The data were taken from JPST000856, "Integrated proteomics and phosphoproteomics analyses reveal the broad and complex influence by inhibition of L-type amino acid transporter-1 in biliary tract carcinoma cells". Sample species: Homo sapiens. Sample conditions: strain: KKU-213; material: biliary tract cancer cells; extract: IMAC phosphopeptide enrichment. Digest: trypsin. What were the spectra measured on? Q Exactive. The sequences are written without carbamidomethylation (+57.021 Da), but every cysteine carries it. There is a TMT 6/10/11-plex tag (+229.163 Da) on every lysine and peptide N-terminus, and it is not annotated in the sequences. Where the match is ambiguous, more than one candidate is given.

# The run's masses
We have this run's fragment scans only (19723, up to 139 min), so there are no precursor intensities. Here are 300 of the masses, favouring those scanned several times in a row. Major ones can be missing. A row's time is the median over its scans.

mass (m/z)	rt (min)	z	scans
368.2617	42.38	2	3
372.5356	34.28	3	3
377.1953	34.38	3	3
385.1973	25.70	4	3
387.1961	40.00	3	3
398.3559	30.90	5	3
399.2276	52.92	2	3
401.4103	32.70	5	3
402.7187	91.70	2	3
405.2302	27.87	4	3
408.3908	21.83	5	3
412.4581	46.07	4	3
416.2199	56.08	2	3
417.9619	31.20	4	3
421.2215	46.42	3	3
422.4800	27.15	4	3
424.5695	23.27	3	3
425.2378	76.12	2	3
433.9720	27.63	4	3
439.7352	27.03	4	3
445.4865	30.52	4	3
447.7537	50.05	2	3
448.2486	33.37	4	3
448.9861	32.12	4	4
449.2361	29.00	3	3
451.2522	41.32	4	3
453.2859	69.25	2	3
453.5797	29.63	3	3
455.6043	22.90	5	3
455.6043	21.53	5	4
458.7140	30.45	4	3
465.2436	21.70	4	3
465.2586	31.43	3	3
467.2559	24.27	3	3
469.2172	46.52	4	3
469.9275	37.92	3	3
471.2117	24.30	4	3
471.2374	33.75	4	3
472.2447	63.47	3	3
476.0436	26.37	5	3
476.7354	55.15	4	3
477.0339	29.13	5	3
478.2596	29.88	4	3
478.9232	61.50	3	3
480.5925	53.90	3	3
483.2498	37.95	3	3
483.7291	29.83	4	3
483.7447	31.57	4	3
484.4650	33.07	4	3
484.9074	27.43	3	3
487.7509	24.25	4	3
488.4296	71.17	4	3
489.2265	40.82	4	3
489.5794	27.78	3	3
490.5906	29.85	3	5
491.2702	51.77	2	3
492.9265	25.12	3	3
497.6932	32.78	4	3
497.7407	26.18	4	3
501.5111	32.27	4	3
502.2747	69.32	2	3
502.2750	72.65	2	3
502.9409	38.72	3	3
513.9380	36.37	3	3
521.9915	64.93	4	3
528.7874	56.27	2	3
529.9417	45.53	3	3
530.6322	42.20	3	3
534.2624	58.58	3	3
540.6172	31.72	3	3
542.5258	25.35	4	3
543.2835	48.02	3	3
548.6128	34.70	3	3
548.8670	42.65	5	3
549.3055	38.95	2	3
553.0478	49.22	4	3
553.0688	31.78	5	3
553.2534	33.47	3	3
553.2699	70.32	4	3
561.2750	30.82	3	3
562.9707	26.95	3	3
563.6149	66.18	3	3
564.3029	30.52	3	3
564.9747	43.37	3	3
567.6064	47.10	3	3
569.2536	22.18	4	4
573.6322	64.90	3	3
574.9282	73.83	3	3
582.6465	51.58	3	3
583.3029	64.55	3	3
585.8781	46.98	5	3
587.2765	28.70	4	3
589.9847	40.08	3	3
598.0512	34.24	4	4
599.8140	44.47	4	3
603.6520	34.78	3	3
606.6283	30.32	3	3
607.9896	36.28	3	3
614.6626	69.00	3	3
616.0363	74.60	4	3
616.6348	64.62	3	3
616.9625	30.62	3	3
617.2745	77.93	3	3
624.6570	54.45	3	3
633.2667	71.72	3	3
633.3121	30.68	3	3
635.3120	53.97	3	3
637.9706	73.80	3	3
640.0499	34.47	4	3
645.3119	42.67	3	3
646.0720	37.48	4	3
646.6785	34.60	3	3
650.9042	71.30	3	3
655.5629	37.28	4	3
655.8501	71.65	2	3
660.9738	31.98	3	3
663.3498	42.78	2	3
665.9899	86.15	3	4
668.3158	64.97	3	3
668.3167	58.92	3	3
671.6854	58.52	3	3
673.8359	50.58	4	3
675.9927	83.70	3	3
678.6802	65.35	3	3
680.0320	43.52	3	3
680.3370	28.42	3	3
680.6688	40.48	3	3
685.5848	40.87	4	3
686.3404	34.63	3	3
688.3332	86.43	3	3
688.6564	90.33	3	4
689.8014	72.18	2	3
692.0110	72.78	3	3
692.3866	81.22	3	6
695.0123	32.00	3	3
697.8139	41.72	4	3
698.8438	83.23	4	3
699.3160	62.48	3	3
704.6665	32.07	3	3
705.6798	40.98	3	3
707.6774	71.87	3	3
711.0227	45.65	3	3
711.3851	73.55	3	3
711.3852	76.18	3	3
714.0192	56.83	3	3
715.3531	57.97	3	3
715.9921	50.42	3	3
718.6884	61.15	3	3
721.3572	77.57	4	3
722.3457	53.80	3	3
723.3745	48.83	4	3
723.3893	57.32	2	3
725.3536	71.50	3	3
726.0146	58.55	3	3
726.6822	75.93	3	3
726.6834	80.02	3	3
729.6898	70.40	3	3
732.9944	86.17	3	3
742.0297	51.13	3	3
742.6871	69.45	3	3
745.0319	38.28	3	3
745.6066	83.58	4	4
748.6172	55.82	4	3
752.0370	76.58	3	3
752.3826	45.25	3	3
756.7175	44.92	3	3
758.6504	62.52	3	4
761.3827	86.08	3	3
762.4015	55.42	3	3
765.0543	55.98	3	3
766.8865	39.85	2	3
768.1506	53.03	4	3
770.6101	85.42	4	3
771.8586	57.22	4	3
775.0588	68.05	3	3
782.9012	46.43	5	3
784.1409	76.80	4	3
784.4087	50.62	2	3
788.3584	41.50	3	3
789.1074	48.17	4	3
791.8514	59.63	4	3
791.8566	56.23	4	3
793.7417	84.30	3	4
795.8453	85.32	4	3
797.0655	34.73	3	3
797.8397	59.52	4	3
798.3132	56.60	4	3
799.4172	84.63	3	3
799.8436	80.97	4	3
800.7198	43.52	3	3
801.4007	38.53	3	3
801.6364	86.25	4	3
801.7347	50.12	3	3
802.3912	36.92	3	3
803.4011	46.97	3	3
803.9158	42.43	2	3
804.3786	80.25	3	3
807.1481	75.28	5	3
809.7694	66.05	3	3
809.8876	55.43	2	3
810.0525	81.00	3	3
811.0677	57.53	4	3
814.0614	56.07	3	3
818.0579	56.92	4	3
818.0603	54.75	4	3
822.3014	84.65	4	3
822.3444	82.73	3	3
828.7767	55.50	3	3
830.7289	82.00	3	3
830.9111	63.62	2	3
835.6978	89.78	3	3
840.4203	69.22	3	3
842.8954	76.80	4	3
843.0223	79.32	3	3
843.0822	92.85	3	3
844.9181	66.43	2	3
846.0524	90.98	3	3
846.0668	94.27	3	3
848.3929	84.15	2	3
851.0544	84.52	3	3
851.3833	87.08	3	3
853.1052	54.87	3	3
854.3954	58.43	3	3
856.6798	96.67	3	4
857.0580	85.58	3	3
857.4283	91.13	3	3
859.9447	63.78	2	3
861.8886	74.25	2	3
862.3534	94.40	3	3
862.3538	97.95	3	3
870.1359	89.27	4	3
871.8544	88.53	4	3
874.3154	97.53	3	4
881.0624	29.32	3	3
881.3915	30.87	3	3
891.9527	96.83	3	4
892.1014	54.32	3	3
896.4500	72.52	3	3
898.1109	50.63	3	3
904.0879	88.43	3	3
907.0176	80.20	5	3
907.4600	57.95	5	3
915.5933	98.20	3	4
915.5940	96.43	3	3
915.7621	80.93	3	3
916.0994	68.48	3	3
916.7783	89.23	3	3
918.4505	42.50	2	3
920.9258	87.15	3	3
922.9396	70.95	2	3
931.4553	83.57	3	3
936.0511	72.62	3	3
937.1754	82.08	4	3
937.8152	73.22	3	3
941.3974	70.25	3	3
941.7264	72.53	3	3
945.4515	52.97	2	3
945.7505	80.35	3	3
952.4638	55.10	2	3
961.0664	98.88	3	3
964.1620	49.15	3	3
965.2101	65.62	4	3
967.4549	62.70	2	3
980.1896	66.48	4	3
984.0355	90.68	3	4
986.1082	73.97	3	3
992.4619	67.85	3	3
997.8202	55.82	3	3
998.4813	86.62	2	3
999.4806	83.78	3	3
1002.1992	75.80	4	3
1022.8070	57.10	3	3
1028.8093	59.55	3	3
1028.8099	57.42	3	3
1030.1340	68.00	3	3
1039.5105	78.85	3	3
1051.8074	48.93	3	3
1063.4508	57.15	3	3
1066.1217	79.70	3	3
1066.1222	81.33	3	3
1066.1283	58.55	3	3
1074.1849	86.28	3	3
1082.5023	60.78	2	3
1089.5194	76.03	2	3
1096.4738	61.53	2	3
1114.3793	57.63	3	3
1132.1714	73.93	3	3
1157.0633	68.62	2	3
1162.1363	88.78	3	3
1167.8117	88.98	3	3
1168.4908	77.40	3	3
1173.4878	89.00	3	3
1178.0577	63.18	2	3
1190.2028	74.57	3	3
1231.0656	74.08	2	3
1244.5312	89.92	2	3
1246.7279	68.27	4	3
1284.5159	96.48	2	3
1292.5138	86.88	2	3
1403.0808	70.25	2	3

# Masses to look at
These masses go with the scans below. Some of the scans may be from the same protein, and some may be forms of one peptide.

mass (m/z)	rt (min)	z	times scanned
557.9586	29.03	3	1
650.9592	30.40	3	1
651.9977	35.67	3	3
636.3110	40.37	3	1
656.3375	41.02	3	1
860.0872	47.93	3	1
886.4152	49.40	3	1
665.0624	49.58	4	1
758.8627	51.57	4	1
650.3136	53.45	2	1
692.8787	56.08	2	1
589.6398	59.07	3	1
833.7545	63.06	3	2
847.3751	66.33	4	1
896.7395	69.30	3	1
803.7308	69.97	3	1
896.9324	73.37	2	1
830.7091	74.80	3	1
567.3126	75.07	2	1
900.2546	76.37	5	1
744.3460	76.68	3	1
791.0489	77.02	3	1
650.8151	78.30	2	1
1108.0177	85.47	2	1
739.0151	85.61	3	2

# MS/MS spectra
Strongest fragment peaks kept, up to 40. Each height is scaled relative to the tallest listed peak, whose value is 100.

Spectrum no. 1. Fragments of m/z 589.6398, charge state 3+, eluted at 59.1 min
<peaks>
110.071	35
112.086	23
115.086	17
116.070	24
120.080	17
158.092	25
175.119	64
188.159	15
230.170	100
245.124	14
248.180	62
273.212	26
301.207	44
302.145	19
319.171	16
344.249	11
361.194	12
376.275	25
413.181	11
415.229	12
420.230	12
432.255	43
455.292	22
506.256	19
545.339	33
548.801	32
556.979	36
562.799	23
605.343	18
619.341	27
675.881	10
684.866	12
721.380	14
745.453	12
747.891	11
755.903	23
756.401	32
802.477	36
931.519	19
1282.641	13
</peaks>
Likeliest peptide: APS[Phospho]RDEGSLLLGSR (confident)
Protein: Leucine-rich repeat-containing protein 41 (LRRC41, Q15345)
Ion assignments: 230.170 is whole tag | 175.119 is y1 | 301.207 is b1 | 432.255 is y4 | 556.979 is p-H3PO4+++ | 802.477 is y8 | 545.339 is y5 | 619.341 is b10-H3PO4++ | 273.212 is a1 | 158.092 is y1-NH3 | 562.799 is b9-H3PO4++ | 112.086 is imm R-NH3 | 931.519 is y9 | 302.145 is y3-NH3 | 506.256 is b8-H3PO4++ | 319.171 is y3 | 245.124 is y2-NH3 | 684.866 is y13-H3PO4++ | 415.229 is y4-NH3 | 745.453 is y7 | 675.881 is b11-H3PO4++

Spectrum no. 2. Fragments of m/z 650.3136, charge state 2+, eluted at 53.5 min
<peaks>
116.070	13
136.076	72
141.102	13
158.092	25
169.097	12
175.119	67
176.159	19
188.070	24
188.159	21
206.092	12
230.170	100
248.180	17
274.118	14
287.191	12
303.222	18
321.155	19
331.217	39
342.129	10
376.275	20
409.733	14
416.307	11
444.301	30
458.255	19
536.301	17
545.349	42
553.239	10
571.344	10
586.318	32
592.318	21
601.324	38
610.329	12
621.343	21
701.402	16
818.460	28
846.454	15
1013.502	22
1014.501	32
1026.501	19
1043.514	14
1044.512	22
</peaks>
Likeliest peptide: TITSS[Phospho]YYR (tentative); TITS[Phospho]SYYR (doubtful); TITSSY[Phospho]YR (doubtful)
The peaks do not settle the modification site.
Protein: Ras-related protein Rab-1A (RAB1A, P62820) (or a close relative)
Ion assignments for the first candidate: 230.170 is whole tag | 136.076 is imm Y | 175.119 is y1 | 545.349 is b3 | 331.217 is b1 | 601.324 is p-H3PO4++ | 444.301 is b2 | 158.092 is y1-NH3 | 321.155 is y2-NH3 | 303.222 is a1 | 701.402 is b5-H3PO4 | 416.307 is a2

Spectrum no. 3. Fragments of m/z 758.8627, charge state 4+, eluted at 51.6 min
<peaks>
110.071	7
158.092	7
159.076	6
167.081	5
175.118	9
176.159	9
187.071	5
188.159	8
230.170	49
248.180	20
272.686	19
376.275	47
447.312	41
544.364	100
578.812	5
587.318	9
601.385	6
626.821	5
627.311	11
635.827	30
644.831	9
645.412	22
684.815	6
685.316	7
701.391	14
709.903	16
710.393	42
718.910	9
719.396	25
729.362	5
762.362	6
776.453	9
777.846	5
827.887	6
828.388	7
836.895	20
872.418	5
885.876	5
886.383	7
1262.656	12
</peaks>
Likeliest peptide: RRAS[Phospho]WASEN[Deamidated]GETDAEGTQMTPAK (fairly confident)
Protein: General transcription factor 3C polypeptide 1 (GTF3C1, Q12789)
Ion assignments: 544.364 is y3 | 230.170 is whole tag | 376.275 is y1 | 447.312 is y2 | 635.827 is b9-H3PO4++ | 645.412 is y4 | 836.895 is b13-H3PO4++ | 272.686 is y3++ | 1262.656 is y10 | 776.453 is y5 | 886.383 is b22+++ | 685.316 is b9++ isotope | 159.076 is int AS | 684.815 is b9++ | 885.876 is b13++ | 187.071 is int GE | 777.846 is b11++ | 872.418 is b14-H3PO4++

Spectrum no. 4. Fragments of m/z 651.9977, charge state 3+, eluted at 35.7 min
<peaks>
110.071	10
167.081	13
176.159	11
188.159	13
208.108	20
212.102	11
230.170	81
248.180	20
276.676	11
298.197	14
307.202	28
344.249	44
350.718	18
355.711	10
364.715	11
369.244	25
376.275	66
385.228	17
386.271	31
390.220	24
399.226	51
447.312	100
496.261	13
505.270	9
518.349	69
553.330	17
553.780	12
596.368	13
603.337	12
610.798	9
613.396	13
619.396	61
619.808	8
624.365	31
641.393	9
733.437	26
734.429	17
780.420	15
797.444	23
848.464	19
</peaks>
Likeliest peptide: RPSASS[Phospho]PNNNTAAK as its M+1 isotope (fairly confident)
Protein: Lysine-specific demethylase PHF2 (PHF2, O75151)
Ion assignments: 447.312 is y2 | 230.170 is whole tag | 518.349 is y3 | 376.275 is y1 | 619.396 is y4 | 399.226 is b6-H3PO4++ | 386.271 is b1 | 624.365 is b4-NH3 | 733.437 is y5 | 797.444 is b6-H3PO4 | 553.330 is b3-NH3 | 613.396 is a4 | 212.102 is int PN | 276.676 is b3-H2O++ | 364.715 is b5++ | 355.711 is b5-H2O++ | 641.393 is b4

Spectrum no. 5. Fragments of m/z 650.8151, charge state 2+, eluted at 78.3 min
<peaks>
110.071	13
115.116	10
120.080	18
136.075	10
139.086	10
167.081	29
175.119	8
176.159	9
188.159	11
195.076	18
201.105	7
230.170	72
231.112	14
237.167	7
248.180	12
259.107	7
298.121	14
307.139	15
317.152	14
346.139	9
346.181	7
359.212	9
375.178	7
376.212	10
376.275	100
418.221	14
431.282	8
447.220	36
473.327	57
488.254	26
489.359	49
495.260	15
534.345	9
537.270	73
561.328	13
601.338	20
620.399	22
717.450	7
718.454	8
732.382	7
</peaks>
Likeliest peptide: none found

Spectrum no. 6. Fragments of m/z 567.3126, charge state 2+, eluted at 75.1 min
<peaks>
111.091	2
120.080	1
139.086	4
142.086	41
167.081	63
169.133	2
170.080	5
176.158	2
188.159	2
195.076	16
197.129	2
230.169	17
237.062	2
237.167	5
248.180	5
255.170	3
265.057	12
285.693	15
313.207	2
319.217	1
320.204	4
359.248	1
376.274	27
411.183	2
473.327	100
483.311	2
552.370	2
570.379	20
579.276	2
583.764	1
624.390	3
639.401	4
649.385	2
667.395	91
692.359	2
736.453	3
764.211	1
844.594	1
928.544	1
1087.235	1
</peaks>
Likeliest peptide: unknown

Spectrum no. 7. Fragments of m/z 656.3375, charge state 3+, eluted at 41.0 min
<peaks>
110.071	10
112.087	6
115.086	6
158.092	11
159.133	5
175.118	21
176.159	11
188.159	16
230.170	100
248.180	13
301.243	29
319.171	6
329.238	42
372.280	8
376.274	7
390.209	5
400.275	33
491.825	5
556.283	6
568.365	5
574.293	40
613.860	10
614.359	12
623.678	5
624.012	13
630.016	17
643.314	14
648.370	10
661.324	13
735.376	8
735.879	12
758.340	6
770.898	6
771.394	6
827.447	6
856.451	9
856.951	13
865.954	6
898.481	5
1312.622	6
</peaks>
Likeliest peptide: VAPAGKEDS[Phospho]PSASGR (confident)
Protein: PHD and RING finger domain-containing protein 1 (PHRF1, Q9P1Y6)
Ion assignments: 230.170 is whole tag | 329.238 is b1 | 574.293 is y6 | 400.275 is b2 | 301.243 is a1 | 175.118 is y1 | 643.314 is y7-H3PO4 | 614.359 is b8++ isotope | 735.879 is y13-H3PO4++ isotope | 158.092 is y1-NH3 | 648.370 is b9-H3PO4++ | 613.860 is b8++ | 372.280 is a2 | 735.376 is y13-H3PO4++ | 771.394 is y14-H3PO4++ isotope | 556.283 is y6-H2O | 112.087 is imm R-NH3 | 827.447 is int PAGKED | 319.171 is y3 | 770.898 is y14-H3PO4++ | 758.340 is y8-H3PO4 | 491.825 is b6++ | 623.678 is p-H3PO4+++ | 390.209 is y4 | 568.365 is b4

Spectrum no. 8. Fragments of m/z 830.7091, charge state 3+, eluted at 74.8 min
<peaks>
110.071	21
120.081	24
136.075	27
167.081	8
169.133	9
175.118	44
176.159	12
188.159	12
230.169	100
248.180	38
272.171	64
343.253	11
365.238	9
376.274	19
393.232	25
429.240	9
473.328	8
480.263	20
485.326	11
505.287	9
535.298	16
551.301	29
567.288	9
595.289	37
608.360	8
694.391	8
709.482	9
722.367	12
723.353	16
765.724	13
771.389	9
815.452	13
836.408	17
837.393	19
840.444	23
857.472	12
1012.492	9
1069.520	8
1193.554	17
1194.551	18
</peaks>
Likeliest peptide: YSNQNLEDLMPS[Phospho]RPPS[Phospho]PR (fairly confident)
Protein: Protocadherin Fat 2 (FAT2, Q9NYQ8)
Ion assignments: 230.169 is whole tag | 272.171 is y2 | 175.118 is y1 | 136.075 is imm Y | 393.232 is b1 | 480.263 is b2 | 1194.551 is b8 isotope | 836.408 is b5 | 1193.554 is b8 | 535.298 is y5-H3PO4 | 722.367 is b4 | 365.238 is a1

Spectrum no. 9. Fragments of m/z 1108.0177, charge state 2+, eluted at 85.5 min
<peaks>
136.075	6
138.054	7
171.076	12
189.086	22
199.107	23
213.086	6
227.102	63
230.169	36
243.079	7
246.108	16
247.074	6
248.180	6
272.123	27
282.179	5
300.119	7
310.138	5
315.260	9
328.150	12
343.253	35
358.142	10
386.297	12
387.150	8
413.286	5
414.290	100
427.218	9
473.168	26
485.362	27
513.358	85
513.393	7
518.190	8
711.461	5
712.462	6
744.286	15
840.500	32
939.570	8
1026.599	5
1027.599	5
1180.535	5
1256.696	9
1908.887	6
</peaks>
Likeliest peptide: LAVPTEVSTEVPEMDTS[Phospho]T (tentative); LAVPTEVSTEVPEMDT[Phospho]ST (doubtful); LAVPTEVSTEVPEMDTST[Phospho] (doubtful)
The peaks do not settle the modification site.
Protein: Zinc finger protein 593 (ZNF593, O00488)
Ion assignments for the first candidate: 414.290 is b2 | 513.358 is b3 | 227.102 is int PE | 230.169 is whole tag | 343.253 is b1 | 840.500 is b6 | 485.362 is a3 | 473.168 is int PEMD | 199.107 is int PT | 189.086 is y2-H3PO4 | 386.297 is a2 | 328.150 is int PTE | 358.142 is int PEM | 1256.696 is b10 | 315.260 is a1 | 427.218 is int VPTE | 939.570 is b7 | 247.074 is int MD | 711.461 is b5 | 1027.599 is b8 isotope | 1026.599 is b8 | 310.138 is int PTE-H2O

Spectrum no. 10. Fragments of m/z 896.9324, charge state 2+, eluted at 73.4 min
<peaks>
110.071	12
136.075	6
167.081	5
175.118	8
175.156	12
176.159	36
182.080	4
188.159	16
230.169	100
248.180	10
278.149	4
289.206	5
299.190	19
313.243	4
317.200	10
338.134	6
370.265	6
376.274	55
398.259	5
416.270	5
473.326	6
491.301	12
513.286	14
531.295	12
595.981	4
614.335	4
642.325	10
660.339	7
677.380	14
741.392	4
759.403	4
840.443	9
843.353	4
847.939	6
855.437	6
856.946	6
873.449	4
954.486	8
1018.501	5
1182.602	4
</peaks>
Likeliest peptide: S[Phospho]VDEVNYWDK (confident)
Protein: 2-oxoisovalerate dehydrogenase subunit alpha, mitochondrial (BCKDHA, P12694)
Ion assignments: 230.169 is whole tag | 376.274 is y1 | 513.286 is b3-H3PO4 | 677.380 is y3 | 491.301 is y2 | 642.325 is b4-H3PO4 | 840.443 is y4 | 954.486 is y5 | 847.939 is p-H3PO4++ | 136.075 is imm Y | 855.437 is b6-H3PO4 | 1018.501 is b7-H3PO4 | 398.259 is b2-H3PO4 | 741.392 is b5-H3PO4 | 1182.602 is y7

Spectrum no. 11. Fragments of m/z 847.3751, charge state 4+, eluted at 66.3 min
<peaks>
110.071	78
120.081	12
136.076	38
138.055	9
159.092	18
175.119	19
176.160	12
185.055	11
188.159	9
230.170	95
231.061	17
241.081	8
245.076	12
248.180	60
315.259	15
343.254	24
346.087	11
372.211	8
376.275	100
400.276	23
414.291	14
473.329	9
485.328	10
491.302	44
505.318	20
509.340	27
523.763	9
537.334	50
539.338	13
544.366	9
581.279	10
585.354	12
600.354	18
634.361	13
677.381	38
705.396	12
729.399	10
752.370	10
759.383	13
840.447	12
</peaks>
Likeliest peptide: IGHHS[Phospho]TSDDSSAYRS[Phospho]VDEVNYWDK (doubtful); IGHHS[Phospho]TSDDSS[Phospho]AYRSVDEVNYWDK (doubtful); IGHHS[Phospho]TSDDS[Phospho]SAYRSVDEVNYWDK (doubtful); IGHHS[Phospho]TSDDSSAY[Phospho]RSVDEVNYWDK (doubtful)
The peaks do not settle the modification site.
Protein: 2-oxoisovalerate dehydrogenase subunit alpha, mitochondrial (BCKDHA, P12694), if the peptide is right
Ion assignments for the first candidate: 376.275 is y1 | 230.170 is whole tag | 110.071 is imm H | 537.334 is b3 | 491.302 is y2 | 677.381 is y3 | 136.076 is imm Y | 509.340 is a3 | 343.254 is b1 | 400.276 is b2 | 159.092 is imm W | 231.061 is int DD | 315.259 is a1 | 245.076 is int DE | 840.447 is y4 | 581.279 is b9-H3PO4++ | 523.763 is b8-H3PO4++ | 372.211 is b5-H3PO4++

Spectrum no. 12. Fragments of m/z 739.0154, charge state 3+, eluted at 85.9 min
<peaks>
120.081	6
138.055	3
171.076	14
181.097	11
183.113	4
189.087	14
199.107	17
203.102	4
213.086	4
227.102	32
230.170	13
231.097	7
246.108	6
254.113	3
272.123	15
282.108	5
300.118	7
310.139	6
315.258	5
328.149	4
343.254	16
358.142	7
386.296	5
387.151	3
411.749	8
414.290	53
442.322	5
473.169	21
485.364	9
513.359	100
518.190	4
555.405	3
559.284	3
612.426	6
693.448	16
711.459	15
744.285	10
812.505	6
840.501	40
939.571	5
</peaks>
Likeliest peptide: LAVPTEVSTEVPEMDTS[Phospho]T (tentative); LAVPTEVSTEVPEMDT[Phospho]ST (doubtful); LAVPTEVSTEVPEMDTST[Phospho] (doubtful); LAVPTEVS[Phospho]TEVPEMDTST (doubtful)
The peaks do not settle the modification site.
Protein: Zinc finger protein 593 (ZNF593, O00488), if the peptide is right
Ion assignments for the first candidate: 513.359 is b3 | 414.290 is b2 | 840.501 is b6 | 227.102 is int PE | 473.169 is int PEMD | 199.107 is int PT | 343.254 is b1 | 693.448 is b5-H2O | 711.459 is b5 | 189.087 is y2-H3PO4 | 230.170 is whole tag | 181.097 is int PT-H2O | 485.364 is a3 | 358.142 is int PEM | 231.097 is int TE | 310.139 is int PTE-H2O | 812.505 is a6 | 386.296 is a2 | 315.258 is a1 | 939.571 is b7 | 328.149 is int PTE | 203.102 is int TE-CO | 213.086 is int TE-H2O

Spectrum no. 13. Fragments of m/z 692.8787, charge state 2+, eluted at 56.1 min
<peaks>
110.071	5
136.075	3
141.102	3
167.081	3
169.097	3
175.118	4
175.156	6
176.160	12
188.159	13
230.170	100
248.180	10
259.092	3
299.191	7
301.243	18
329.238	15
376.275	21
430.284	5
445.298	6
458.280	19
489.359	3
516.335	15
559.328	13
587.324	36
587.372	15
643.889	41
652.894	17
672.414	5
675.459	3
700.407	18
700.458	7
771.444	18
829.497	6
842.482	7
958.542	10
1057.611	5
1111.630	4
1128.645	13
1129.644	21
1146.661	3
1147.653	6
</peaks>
Likeliest peptide: VEEIAAS[Phospho]K (confident)
Protein: Large ribosomal subunit protein eL20 (RPL18A, Q02543)
Ion assignments: 230.170 is whole tag | 643.889 is p-H3PO4++ | 587.324 is b3 | 376.275 is y1 | 458.280 is b2 | 700.407 is b4 | 301.243 is a1 | 771.444 is b5 | 516.335 is y3-H3PO4 | 587.372 is y4-H3PO4 | 329.238 is b1 | 559.328 is a3 | 958.542 is y7-H3PO4 | 700.458 is y5-H3PO4 | 842.482 is b6 | 445.298 is y2-H3PO4 | 829.497 is y6-H3PO4 | 672.414 is a4 | 430.284 is a2 | 259.092 is int EE

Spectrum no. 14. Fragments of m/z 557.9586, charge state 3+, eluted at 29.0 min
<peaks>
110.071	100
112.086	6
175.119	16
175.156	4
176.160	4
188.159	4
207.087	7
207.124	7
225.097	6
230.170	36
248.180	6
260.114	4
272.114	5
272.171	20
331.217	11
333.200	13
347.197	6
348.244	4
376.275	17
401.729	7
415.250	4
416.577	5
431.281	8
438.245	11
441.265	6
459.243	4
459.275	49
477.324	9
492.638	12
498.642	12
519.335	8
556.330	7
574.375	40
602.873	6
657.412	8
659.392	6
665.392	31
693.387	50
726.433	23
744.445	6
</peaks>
Likeliest peptide: TQPHHST[Phospho]PTK (confident)
Protein: General transcription factor 3C polypeptide 1 (GTF3C1, Q12789)
Ion assignments: 110.071 is imm H | 693.387 is b4 | 459.275 is b2 | 574.375 is y3 | 230.170 is whole tag | 665.392 is a4 | 376.275 is y1 | 331.217 is b1 | 477.324 is y2 | 657.412 is y4-H3PO4 | 431.281 is a2 | 207.087 is int HS-H2O | 556.330 is b3 | 441.265 is b2-H2O | 347.197 is b4++ | 744.445 is y5-H3PO4 | 225.097 is int HS | 459.243 is b6++

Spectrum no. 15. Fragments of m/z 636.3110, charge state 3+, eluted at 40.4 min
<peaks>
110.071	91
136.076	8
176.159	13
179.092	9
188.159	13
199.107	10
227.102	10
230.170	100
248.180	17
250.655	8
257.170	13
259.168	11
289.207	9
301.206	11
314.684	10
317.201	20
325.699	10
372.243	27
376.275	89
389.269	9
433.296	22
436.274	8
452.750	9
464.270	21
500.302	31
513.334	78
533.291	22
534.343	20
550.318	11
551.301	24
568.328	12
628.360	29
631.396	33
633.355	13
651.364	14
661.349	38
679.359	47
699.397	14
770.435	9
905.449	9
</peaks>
Likeliest peptide: SFSQPEAGGS[Phospho]HHK (confident)
Protein: Heterogeneous nuclear ribonucleoprotein L-like (HNRNPLL, Q8WVV9)
Ion assignments: 230.170 is whole tag | 110.071 is imm H | 376.275 is y1 | 513.334 is y2 | 679.359 is b4 | 661.349 is b4-H2O | 551.301 is b3 | 533.291 is b3-H2O | 464.270 is b2 | 317.201 is b1 | 651.364 is a4 | 257.170 is y2++ | 227.102 is int PE | 199.107 is int PE-CO | 325.699 is y3++ | 452.750 is y7-H3PO4++ | 289.207 is a1 | 905.449 is b6 | 436.274 is a2

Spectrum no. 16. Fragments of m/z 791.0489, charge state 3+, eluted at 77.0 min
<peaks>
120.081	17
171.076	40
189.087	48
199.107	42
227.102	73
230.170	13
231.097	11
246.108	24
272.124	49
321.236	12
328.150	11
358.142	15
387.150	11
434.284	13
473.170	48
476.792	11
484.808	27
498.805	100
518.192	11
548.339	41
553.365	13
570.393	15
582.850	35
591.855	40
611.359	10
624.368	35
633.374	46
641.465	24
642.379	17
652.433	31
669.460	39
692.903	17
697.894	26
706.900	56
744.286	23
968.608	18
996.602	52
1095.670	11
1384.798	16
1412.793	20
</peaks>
Likeliest peptide: RLAVPTEVSTEVPEMDTS[Phospho]T (leaning); RLAVPTEVSTEVPEMDT[Phospho]ST (doubtful)
The peaks do not settle the modification site.
Protein: Zinc finger protein 593 (ZNF593, O00488)
Ion assignments for the first candidate: 498.805 is b7++ | 227.102 is int PE | 706.900 is b11++ | 996.602 is b7 | 189.087 is y2-H3PO4 | 473.170 is int PEMD | 633.374 is b10-H2O++ | 199.107 is int PT | 548.339 is b8++ | 591.855 is b9++ | 669.460 is b4 | 582.850 is b9-H2O++ | 652.433 is b4-NH3 | 697.894 is b11-H2O++ | 641.465 is a4 | 1412.793 is b11 | 968.608 is a7 | 642.379 is b10++ | 1384.798 is a11 | 570.393 is b3 | 358.142 is int PEM | 553.365 is b3-NH3 | 434.284 is b6++ | 230.170 is whole tag | 328.150 is int PTE | 1095.670 is b8 | 231.097 is int TE

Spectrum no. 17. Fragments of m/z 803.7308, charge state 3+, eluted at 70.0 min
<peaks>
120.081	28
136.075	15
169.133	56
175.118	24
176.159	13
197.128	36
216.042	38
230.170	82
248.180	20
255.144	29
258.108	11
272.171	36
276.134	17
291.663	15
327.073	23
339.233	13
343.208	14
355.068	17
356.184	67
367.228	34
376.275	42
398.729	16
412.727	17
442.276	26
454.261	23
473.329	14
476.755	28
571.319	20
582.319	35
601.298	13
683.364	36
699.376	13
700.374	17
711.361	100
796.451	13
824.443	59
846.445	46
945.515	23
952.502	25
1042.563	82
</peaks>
Likeliest peptide: HSQELQYAT[Phospho]PVFQEVAPR (fairly confident); HSQELQY[Phospho]ATPVFQEVAPR (doubtful)
The peaks do not settle the modification site.
Protein: Allergin-1 (MILR1, Q7Z6M3)
Ion assignments for the first candidate: 711.361 is b4 | 1042.563 is y9 | 230.170 is whole tag | 356.184 is b4++ | 824.443 is b5 | 169.133 is int PV-CO | 846.445 is y7 | 272.171 is y2 | 197.128 is int PV | 683.364 is a4 | 582.319 is b3 | 367.228 is b1 | 255.144 is y2-NH3 | 120.081 is imm F | 476.755 is b6++ | 442.276 is y4 | 952.502 is b6 | 175.118 is y1 | 945.515 is y8 | 454.261 is b2 | 571.319 is y5 | 276.134 is int FQ | 412.727 is b5++ | 291.663 is b3++ | 136.075 is imm Y | 343.208 is y3 | 796.451 is a5 | 699.376 is y6 | 339.233 is a1 | 601.298 is int PVFQE | 258.108 is int QE

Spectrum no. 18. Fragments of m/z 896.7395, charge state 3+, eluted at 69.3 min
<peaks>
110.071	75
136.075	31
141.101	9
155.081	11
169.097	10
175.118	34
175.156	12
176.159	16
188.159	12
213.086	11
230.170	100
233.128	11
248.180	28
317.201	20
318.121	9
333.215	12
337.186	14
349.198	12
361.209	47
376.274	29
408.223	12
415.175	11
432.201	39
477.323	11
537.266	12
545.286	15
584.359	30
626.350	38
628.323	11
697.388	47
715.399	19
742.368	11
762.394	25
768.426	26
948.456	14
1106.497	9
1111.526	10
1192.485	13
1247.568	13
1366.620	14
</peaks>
Likeliest peptide: MPPAAAEETPPYSNYNT[Phospho]LPCR (fairly confident)
Protein: Rho guanine nucleotide exchange factor TIAM1 (TIAM1, Q13009)
Ion assignments: 230.170 is whole tag | 361.209 is b1 | 697.388 is b5 | 432.201 is y3 | 626.350 is b4 | 175.118 is y1 | 136.075 is imm Y | 768.426 is b6 | 545.286 is y4 | 337.186 is int PPAA | 1366.620 is y11-H3PO4 | 408.223 is int PPAAA | 537.266 is int PPAAAE | 333.215 is a1 | 742.368 is y6-H3PO4 | 628.323 is y5-H3PO4 | 415.175 is y3-NH3 | 169.097 is int PA | 1106.497 is y9-H3PO4 | 318.121 is y2-NH3 | 141.101 is int PA-CO

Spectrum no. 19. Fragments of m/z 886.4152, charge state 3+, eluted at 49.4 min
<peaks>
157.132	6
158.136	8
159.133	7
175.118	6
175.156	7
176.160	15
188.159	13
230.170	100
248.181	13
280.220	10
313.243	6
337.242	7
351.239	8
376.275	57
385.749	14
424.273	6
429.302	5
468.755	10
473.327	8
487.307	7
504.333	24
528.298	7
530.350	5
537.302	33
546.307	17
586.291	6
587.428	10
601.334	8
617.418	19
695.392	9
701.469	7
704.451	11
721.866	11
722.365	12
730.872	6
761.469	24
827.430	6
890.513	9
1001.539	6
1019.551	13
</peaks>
Likeliest peptide: KNS[Phospho]STDQGS[Phospho]DEEGSLQK (fairly confident); KNSS[Phospho]TDQGS[Phospho]DEEGSLQK (doubtful)
The peaks do not settle the modification site.
Protein: General transcription factor 3C polypeptide 1 (GTF3C1, Q12789)
Ion assignments for the first candidate: 230.170 is whole tag | 376.275 is y1 | 537.302 is b6-H3PO4++ | 504.333 is y2 | 761.469 is y5 | 617.418 is y3 | 385.749 is b3-H3PO4++ | 1019.551 is y7 | 704.451 is y4 | 587.428 is b1 | 890.513 is y6 | 601.334 is b7-H3PO4++ | 351.239 is b2++ | 487.307 is y2-NH3 | 701.469 is b2 | 586.291 is b6++ | 1001.539 is y7-H2O

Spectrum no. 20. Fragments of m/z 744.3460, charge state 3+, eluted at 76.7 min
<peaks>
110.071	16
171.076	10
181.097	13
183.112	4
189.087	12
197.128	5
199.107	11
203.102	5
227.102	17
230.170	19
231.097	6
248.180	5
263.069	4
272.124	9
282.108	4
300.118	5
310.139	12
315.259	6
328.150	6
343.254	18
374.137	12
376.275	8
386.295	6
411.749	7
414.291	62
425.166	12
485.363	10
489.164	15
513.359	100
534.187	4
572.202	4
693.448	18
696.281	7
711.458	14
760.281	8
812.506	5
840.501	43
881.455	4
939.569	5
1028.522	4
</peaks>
Likeliest peptide: LAVPTEVSTEVPEM[Oxidation]DTS[Phospho]T (doubtful); LAVPTEVS[Phospho]TEVPEM[Oxidation]DTST (doubtful); LAVPTEVST[Phospho]EVPEM[Oxidation]DTST (doubtful); LAVPTEVSTEVPEM[Oxidation]DT[Phospho]ST (doubtful)
The peaks do not settle the modification site.
Protein: Zinc finger protein 593 (ZNF593, O00488), if the peptide is right
Ion assignments for the first candidate: 513.359 is b3 | 414.291 is b2 | 840.501 is b6 | 230.170 is whole tag | 343.254 is b1 | 693.448 is b5-H2O | 227.102 is int PE | 489.164 is int PEM[Oxidation]D | 711.458 is b5 | 181.097 is int PT-H2O | 189.087 is y2-H3PO4 | 310.139 is int PTE-H2O | 374.137 is int PEM[Oxidation] | 199.107 is int PT | 485.363 is a3 | 315.259 is a1 | 386.295 is a2 | 231.097 is int TE | 328.150 is int PTE | 812.506 is a6 | 203.102 is int TE-CO | 197.128 is int VP | 939.569 is b7 | 263.069 is int M[Oxidation]D

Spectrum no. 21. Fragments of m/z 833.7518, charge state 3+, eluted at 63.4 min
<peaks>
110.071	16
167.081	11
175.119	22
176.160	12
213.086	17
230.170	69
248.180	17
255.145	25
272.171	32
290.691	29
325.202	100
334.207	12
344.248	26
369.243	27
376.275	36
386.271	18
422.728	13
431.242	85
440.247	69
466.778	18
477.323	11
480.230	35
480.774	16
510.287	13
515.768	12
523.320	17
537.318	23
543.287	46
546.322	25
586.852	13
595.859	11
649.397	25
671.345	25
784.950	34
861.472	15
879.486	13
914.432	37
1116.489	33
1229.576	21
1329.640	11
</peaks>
Likeliest peptide: RPPS[Phospho]PDVIVLSDNEQPSSPR (confident)
Protein: Transcriptional repressor p66-alpha (GATAD2A, Q86YP4)
Ion assignments: 325.202 is b4-H3PO4++ | 431.242 is b6-H3PO4++ | 230.170 is whole tag | 543.287 is y5 | 914.432 is y8 | 480.230 is b6++ | 1116.489 is y10 | 272.171 is y2 | 290.691 is b3++ | 255.145 is y2-NH3 | 671.345 is y6 | 649.397 is b4-H3PO4 | 537.318 is b8-H3PO4++ | 175.119 is y1 | 1229.576 is y11 | 386.271 is b1 | 213.086 is int PD | 480.774 is b7-H3PO4++ | 861.472 is b6-H3PO4 | 586.852 is b9-H3PO4++

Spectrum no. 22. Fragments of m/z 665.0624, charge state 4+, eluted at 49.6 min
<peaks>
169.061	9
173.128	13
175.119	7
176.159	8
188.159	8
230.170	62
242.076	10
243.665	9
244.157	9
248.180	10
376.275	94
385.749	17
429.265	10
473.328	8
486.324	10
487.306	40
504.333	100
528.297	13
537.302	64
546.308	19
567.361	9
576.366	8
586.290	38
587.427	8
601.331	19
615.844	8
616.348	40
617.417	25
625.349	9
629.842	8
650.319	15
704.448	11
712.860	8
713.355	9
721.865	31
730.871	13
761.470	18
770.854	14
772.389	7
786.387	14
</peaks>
The same neutral mass as scan 19, in a different charge state and at about the same time. The peaks in common include that scan's b1, b6++, y1, y2, y3, y4 and y5.
Likeliest peptide: KNS[Phospho]STDQGS[Phospho]DEEGSLQK (fairly confident); KNSS[Phospho]TDQGS[Phospho]DEEGSLQK (doubtful)
The peaks do not settle the modification site.
Protein: General transcription factor 3C polypeptide 1 (GTF3C1, Q12789)
Ion assignments for the first candidate: 504.333 is y2 | 376.275 is y1 | 537.302 is b6-H3PO4++ | 230.170 is whole tag | 487.306 is y2-NH3 | 586.290 is b6++ | 617.417 is y3 | 601.331 is b7-H3PO4++ | 761.470 is y5 | 385.749 is b3-H3PO4++ | 650.319 is b7++ | 770.854 is b10-H3PO4++ | 704.448 is y4 | 486.324 is y2-H2O | 429.265 is b4-H3PO4++ | 244.157 is y2-NH3++ | 587.427 is b1 | 629.842 is b8-H3PO4++

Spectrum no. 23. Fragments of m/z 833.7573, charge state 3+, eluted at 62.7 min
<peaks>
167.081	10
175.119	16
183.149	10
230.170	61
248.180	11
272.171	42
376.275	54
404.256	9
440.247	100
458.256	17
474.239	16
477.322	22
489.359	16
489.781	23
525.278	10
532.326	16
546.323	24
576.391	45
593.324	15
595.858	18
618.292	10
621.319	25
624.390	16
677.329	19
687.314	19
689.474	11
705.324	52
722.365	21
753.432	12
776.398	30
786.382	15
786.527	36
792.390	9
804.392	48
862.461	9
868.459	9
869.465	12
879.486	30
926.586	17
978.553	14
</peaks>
Likeliest peptide: RPPSPDVIVLSDNEQPSS[Phospho]PR (leaning); RPPSPDVIVLSDNEQPS[Phospho]SPR (doubtful)
The peaks do not settle the modification site.
Protein: Transcriptional repressor p66-alpha (GATAD2A, Q86YP4)
Ion assignments for the first candidate: 440.247 is b6++ | 230.170 is whole tag | 272.171 is y2 | 879.486 is b6 | 546.323 is b8++ | 489.781 is b7++ | 595.858 is b9++ | 175.119 is y1 | 978.553 is b7 | 753.432 is b12++ | 525.278 is y5-H3PO4 | 862.461 is b6-NH3

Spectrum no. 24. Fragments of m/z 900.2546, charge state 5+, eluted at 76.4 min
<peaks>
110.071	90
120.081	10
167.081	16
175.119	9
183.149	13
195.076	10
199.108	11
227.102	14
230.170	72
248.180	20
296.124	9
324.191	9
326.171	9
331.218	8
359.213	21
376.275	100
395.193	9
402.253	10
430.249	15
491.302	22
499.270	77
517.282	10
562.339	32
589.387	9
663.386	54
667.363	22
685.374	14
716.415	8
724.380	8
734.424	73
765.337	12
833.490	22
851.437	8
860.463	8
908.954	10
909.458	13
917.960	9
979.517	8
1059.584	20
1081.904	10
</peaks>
Likeliest peptide: EAS[Phospho]PAPLAQGEPGREDLPTRLPALGEAHVS[Phospho]PEVATADK as its M+2 isotope (leaning); EAS[Phospho]PAPLAQGEPGREDLPT[Phospho]RLPALGEAHVSPEVATADK as its M+2 isotope (doubtful)
The peaks do not settle the modification site.
Protein: PHD and RING finger domain-containing protein 1 (PHRF1, Q9P1Y6)
Ion assignments for the first candidate: 376.275 is y1 | 110.071 is imm H | 499.270 is b3-H3PO4 | 734.424 is y5 | 230.170 is whole tag | 663.386 is y4 | 562.339 is y3 | 833.490 is y6 | 667.363 is b5-H3PO4 | 491.302 is y2 | 359.213 is b1 | 1059.584 is y8 | 430.249 is b2 | 227.102 is int EP | 909.458 is b16-H3PO4++ isotope | 765.337 is b5 | 199.108 is int PT | 908.954 is b16-H3PO4++ | 402.253 is a2 | 326.171 is int DLP | 331.218 is a1 | 716.415 is y5-H2O | 851.437 is b15-H3PO4++

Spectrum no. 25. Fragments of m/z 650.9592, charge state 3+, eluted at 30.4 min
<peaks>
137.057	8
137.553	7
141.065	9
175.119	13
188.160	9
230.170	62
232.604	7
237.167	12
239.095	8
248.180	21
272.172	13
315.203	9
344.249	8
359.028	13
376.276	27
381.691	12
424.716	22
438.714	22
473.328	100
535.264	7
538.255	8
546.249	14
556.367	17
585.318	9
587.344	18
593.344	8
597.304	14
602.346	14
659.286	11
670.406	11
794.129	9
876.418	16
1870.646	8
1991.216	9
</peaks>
Likeliest peptide: RSECNM[Oxidation]CNT[Phospho]PK (confident)
Protein: Zinc finger Ran-binding domain-containing protein 2 (ZRANB2, O95218)
Ion assignments: 473.328 is y2 | 230.170 is whole tag | 376.276 is y1 | 438.714 is b5++ | 556.367 is y3-H3PO4 | 876.418 is b5 | 602.346 is b3 | 381.691 is b4++ | 237.167 is y2++ | 670.406 is y4-H3PO4 | 585.318 is b3-NH3

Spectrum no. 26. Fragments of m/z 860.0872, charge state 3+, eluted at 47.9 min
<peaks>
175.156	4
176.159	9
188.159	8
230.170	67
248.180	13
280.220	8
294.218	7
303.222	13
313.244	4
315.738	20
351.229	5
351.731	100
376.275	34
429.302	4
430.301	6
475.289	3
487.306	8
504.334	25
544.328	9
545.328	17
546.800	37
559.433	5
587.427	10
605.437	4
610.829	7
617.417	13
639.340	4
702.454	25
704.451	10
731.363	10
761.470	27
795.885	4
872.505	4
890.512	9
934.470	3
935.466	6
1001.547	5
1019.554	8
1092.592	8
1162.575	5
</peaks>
Compared with scan 22, this peptide measures about 78.98 Da lighter. Recurring here: scan 22's b1, y1, y2, y3, y4 and y5.
Likeliest peptide: KN[Deamidated]S[Phospho]STDQGSDEEGSLQK (fairly confident)
Protein: General transcription factor 3C polypeptide 1 (GTF3C1, Q12789)
Ion assignments: 351.731 is b2++ | 230.170 is whole tag | 376.275 is y1 | 761.470 is y5 | 702.454 is b2 | 504.334 is y2 | 617.417 is y3 | 731.363 is b10-H3PO4++ | 587.427 is b1 | 704.451 is y4 | 890.512 is y6 | 1019.554 is y7 | 487.306 is y2-NH3 | 294.218 is b1++ | 1001.547 is y7-H2O | 559.433 is a1 | 795.885 is b11-H3PO4++ | 872.505 is y6-H2O

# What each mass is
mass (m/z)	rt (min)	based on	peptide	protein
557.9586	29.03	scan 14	TQPHHST[Phospho]PTK	GTF3C1
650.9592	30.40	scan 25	RSECNM[Oxidation]CNT[Phospho]PK	ZRANB2
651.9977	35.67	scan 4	RPSASS[Phospho]PNNNTAAK as its M+1 isotope	PHF2
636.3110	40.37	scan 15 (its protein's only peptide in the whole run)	SFSQPEAGGS[Phospho]HHK	HNRNPLL (rests on one peptide)
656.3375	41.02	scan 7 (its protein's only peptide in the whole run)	VAPAGKEDS[Phospho]PSASGR	PHRF1 (rests on one peptide)
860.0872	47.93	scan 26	KN[Deamidated]S[Phospho]STDQGSDEEGSLQK	GTF3C1
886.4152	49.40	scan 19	KNS[Phospho]STDQGS[Phospho]DEEGSLQK (site uncertain)	GTF3C1
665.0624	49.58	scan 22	KNS[Phospho]STDQGS[Phospho]DEEGSLQK (site uncertain)	GTF3C1
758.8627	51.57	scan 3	RRAS[Phospho]WASEN[Deamidated]GETDAEGTQMTPAK	GTF3C1
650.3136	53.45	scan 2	TITSS[Phospho]YYR (site uncertain)	RAB1A (or a close relative)
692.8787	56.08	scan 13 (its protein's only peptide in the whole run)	VEEIAAS[Phospho]K	RPL18A (rests on one peptide)
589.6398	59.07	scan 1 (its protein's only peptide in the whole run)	APS[Phospho]RDEGSLLLGSR	LRRC41 (rests on one peptide)
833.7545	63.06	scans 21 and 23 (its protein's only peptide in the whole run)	RPPS[Phospho]PDVIVLSDNEQPSSPR	GATAD2A (rests on one peptide)
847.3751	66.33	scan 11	IGHHS[Phospho]TSDDSSAYRS[Phospho]VDEVNYWDK (only a guess)	BCKDHA, if the peptide is right
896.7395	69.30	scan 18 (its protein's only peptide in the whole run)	MPPAAAEETPPYSNYNT[Phospho]LPCR	TIAM1 (rests on one peptide)
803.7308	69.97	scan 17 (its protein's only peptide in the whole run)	HSQELQYAT[Phospho]PVFQEVAPR (site uncertain)	MILR1 (rests on one peptide)
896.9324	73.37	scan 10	S[Phospho]VDEVNYWDK	BCKDHA
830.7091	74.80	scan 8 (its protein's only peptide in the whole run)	YSNQNLEDLMPS[Phospho]RPPS[Phospho]PR	FAT2 (rests on one peptide)
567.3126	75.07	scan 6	unknown	-
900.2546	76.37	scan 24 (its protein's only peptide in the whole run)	EAS[Phospho]PAPLAQGEPGREDLPTRLPALGEAHVS[Phospho]PEVATADK as its M+2 isotope (site uncertain)	PHRF1 (rests on one peptide)
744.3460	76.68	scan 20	LAVPTEVSTEVPEM[Oxidation]DTS[Phospho]T (only a guess)	ZNF593, if the peptide is right
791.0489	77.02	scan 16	RLAVPTEVSTEVPEMDTS[Phospho]T (site uncertain)	ZNF593
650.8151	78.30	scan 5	unknown	-
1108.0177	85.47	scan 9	LAVPTEVSTEVPEMDTS[Phospho]T (site uncertain)	ZNF593
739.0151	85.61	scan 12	LAVPTEVSTEVPEMDTS[Phospho]T (only a guess)	ZNF593, if the peptide is right

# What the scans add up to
- Scans 3, 14, 19, 22 and 26: 3 peptides of General transcription factor 3C polypeptide 1 (GTF3C1, Q12789). These scans cover residues 508-517, 1060-1076 and 1862-1884 of its 2109 residues.
- Scans 7 and 24: 2 peptides of PHD and RING finger domain-containing protein 1 (PHRF1, Q9P1Y6). These scans cover residues 1200-1237 and 1363-1377 of its 1649 residues.
- Scans 9 and 16: 2 peptides of Zinc finger protein 593 (ZNF593, O00488). These scans cover residues 116-134 of its 134 residues. Scans 12 and 20 may belong here too.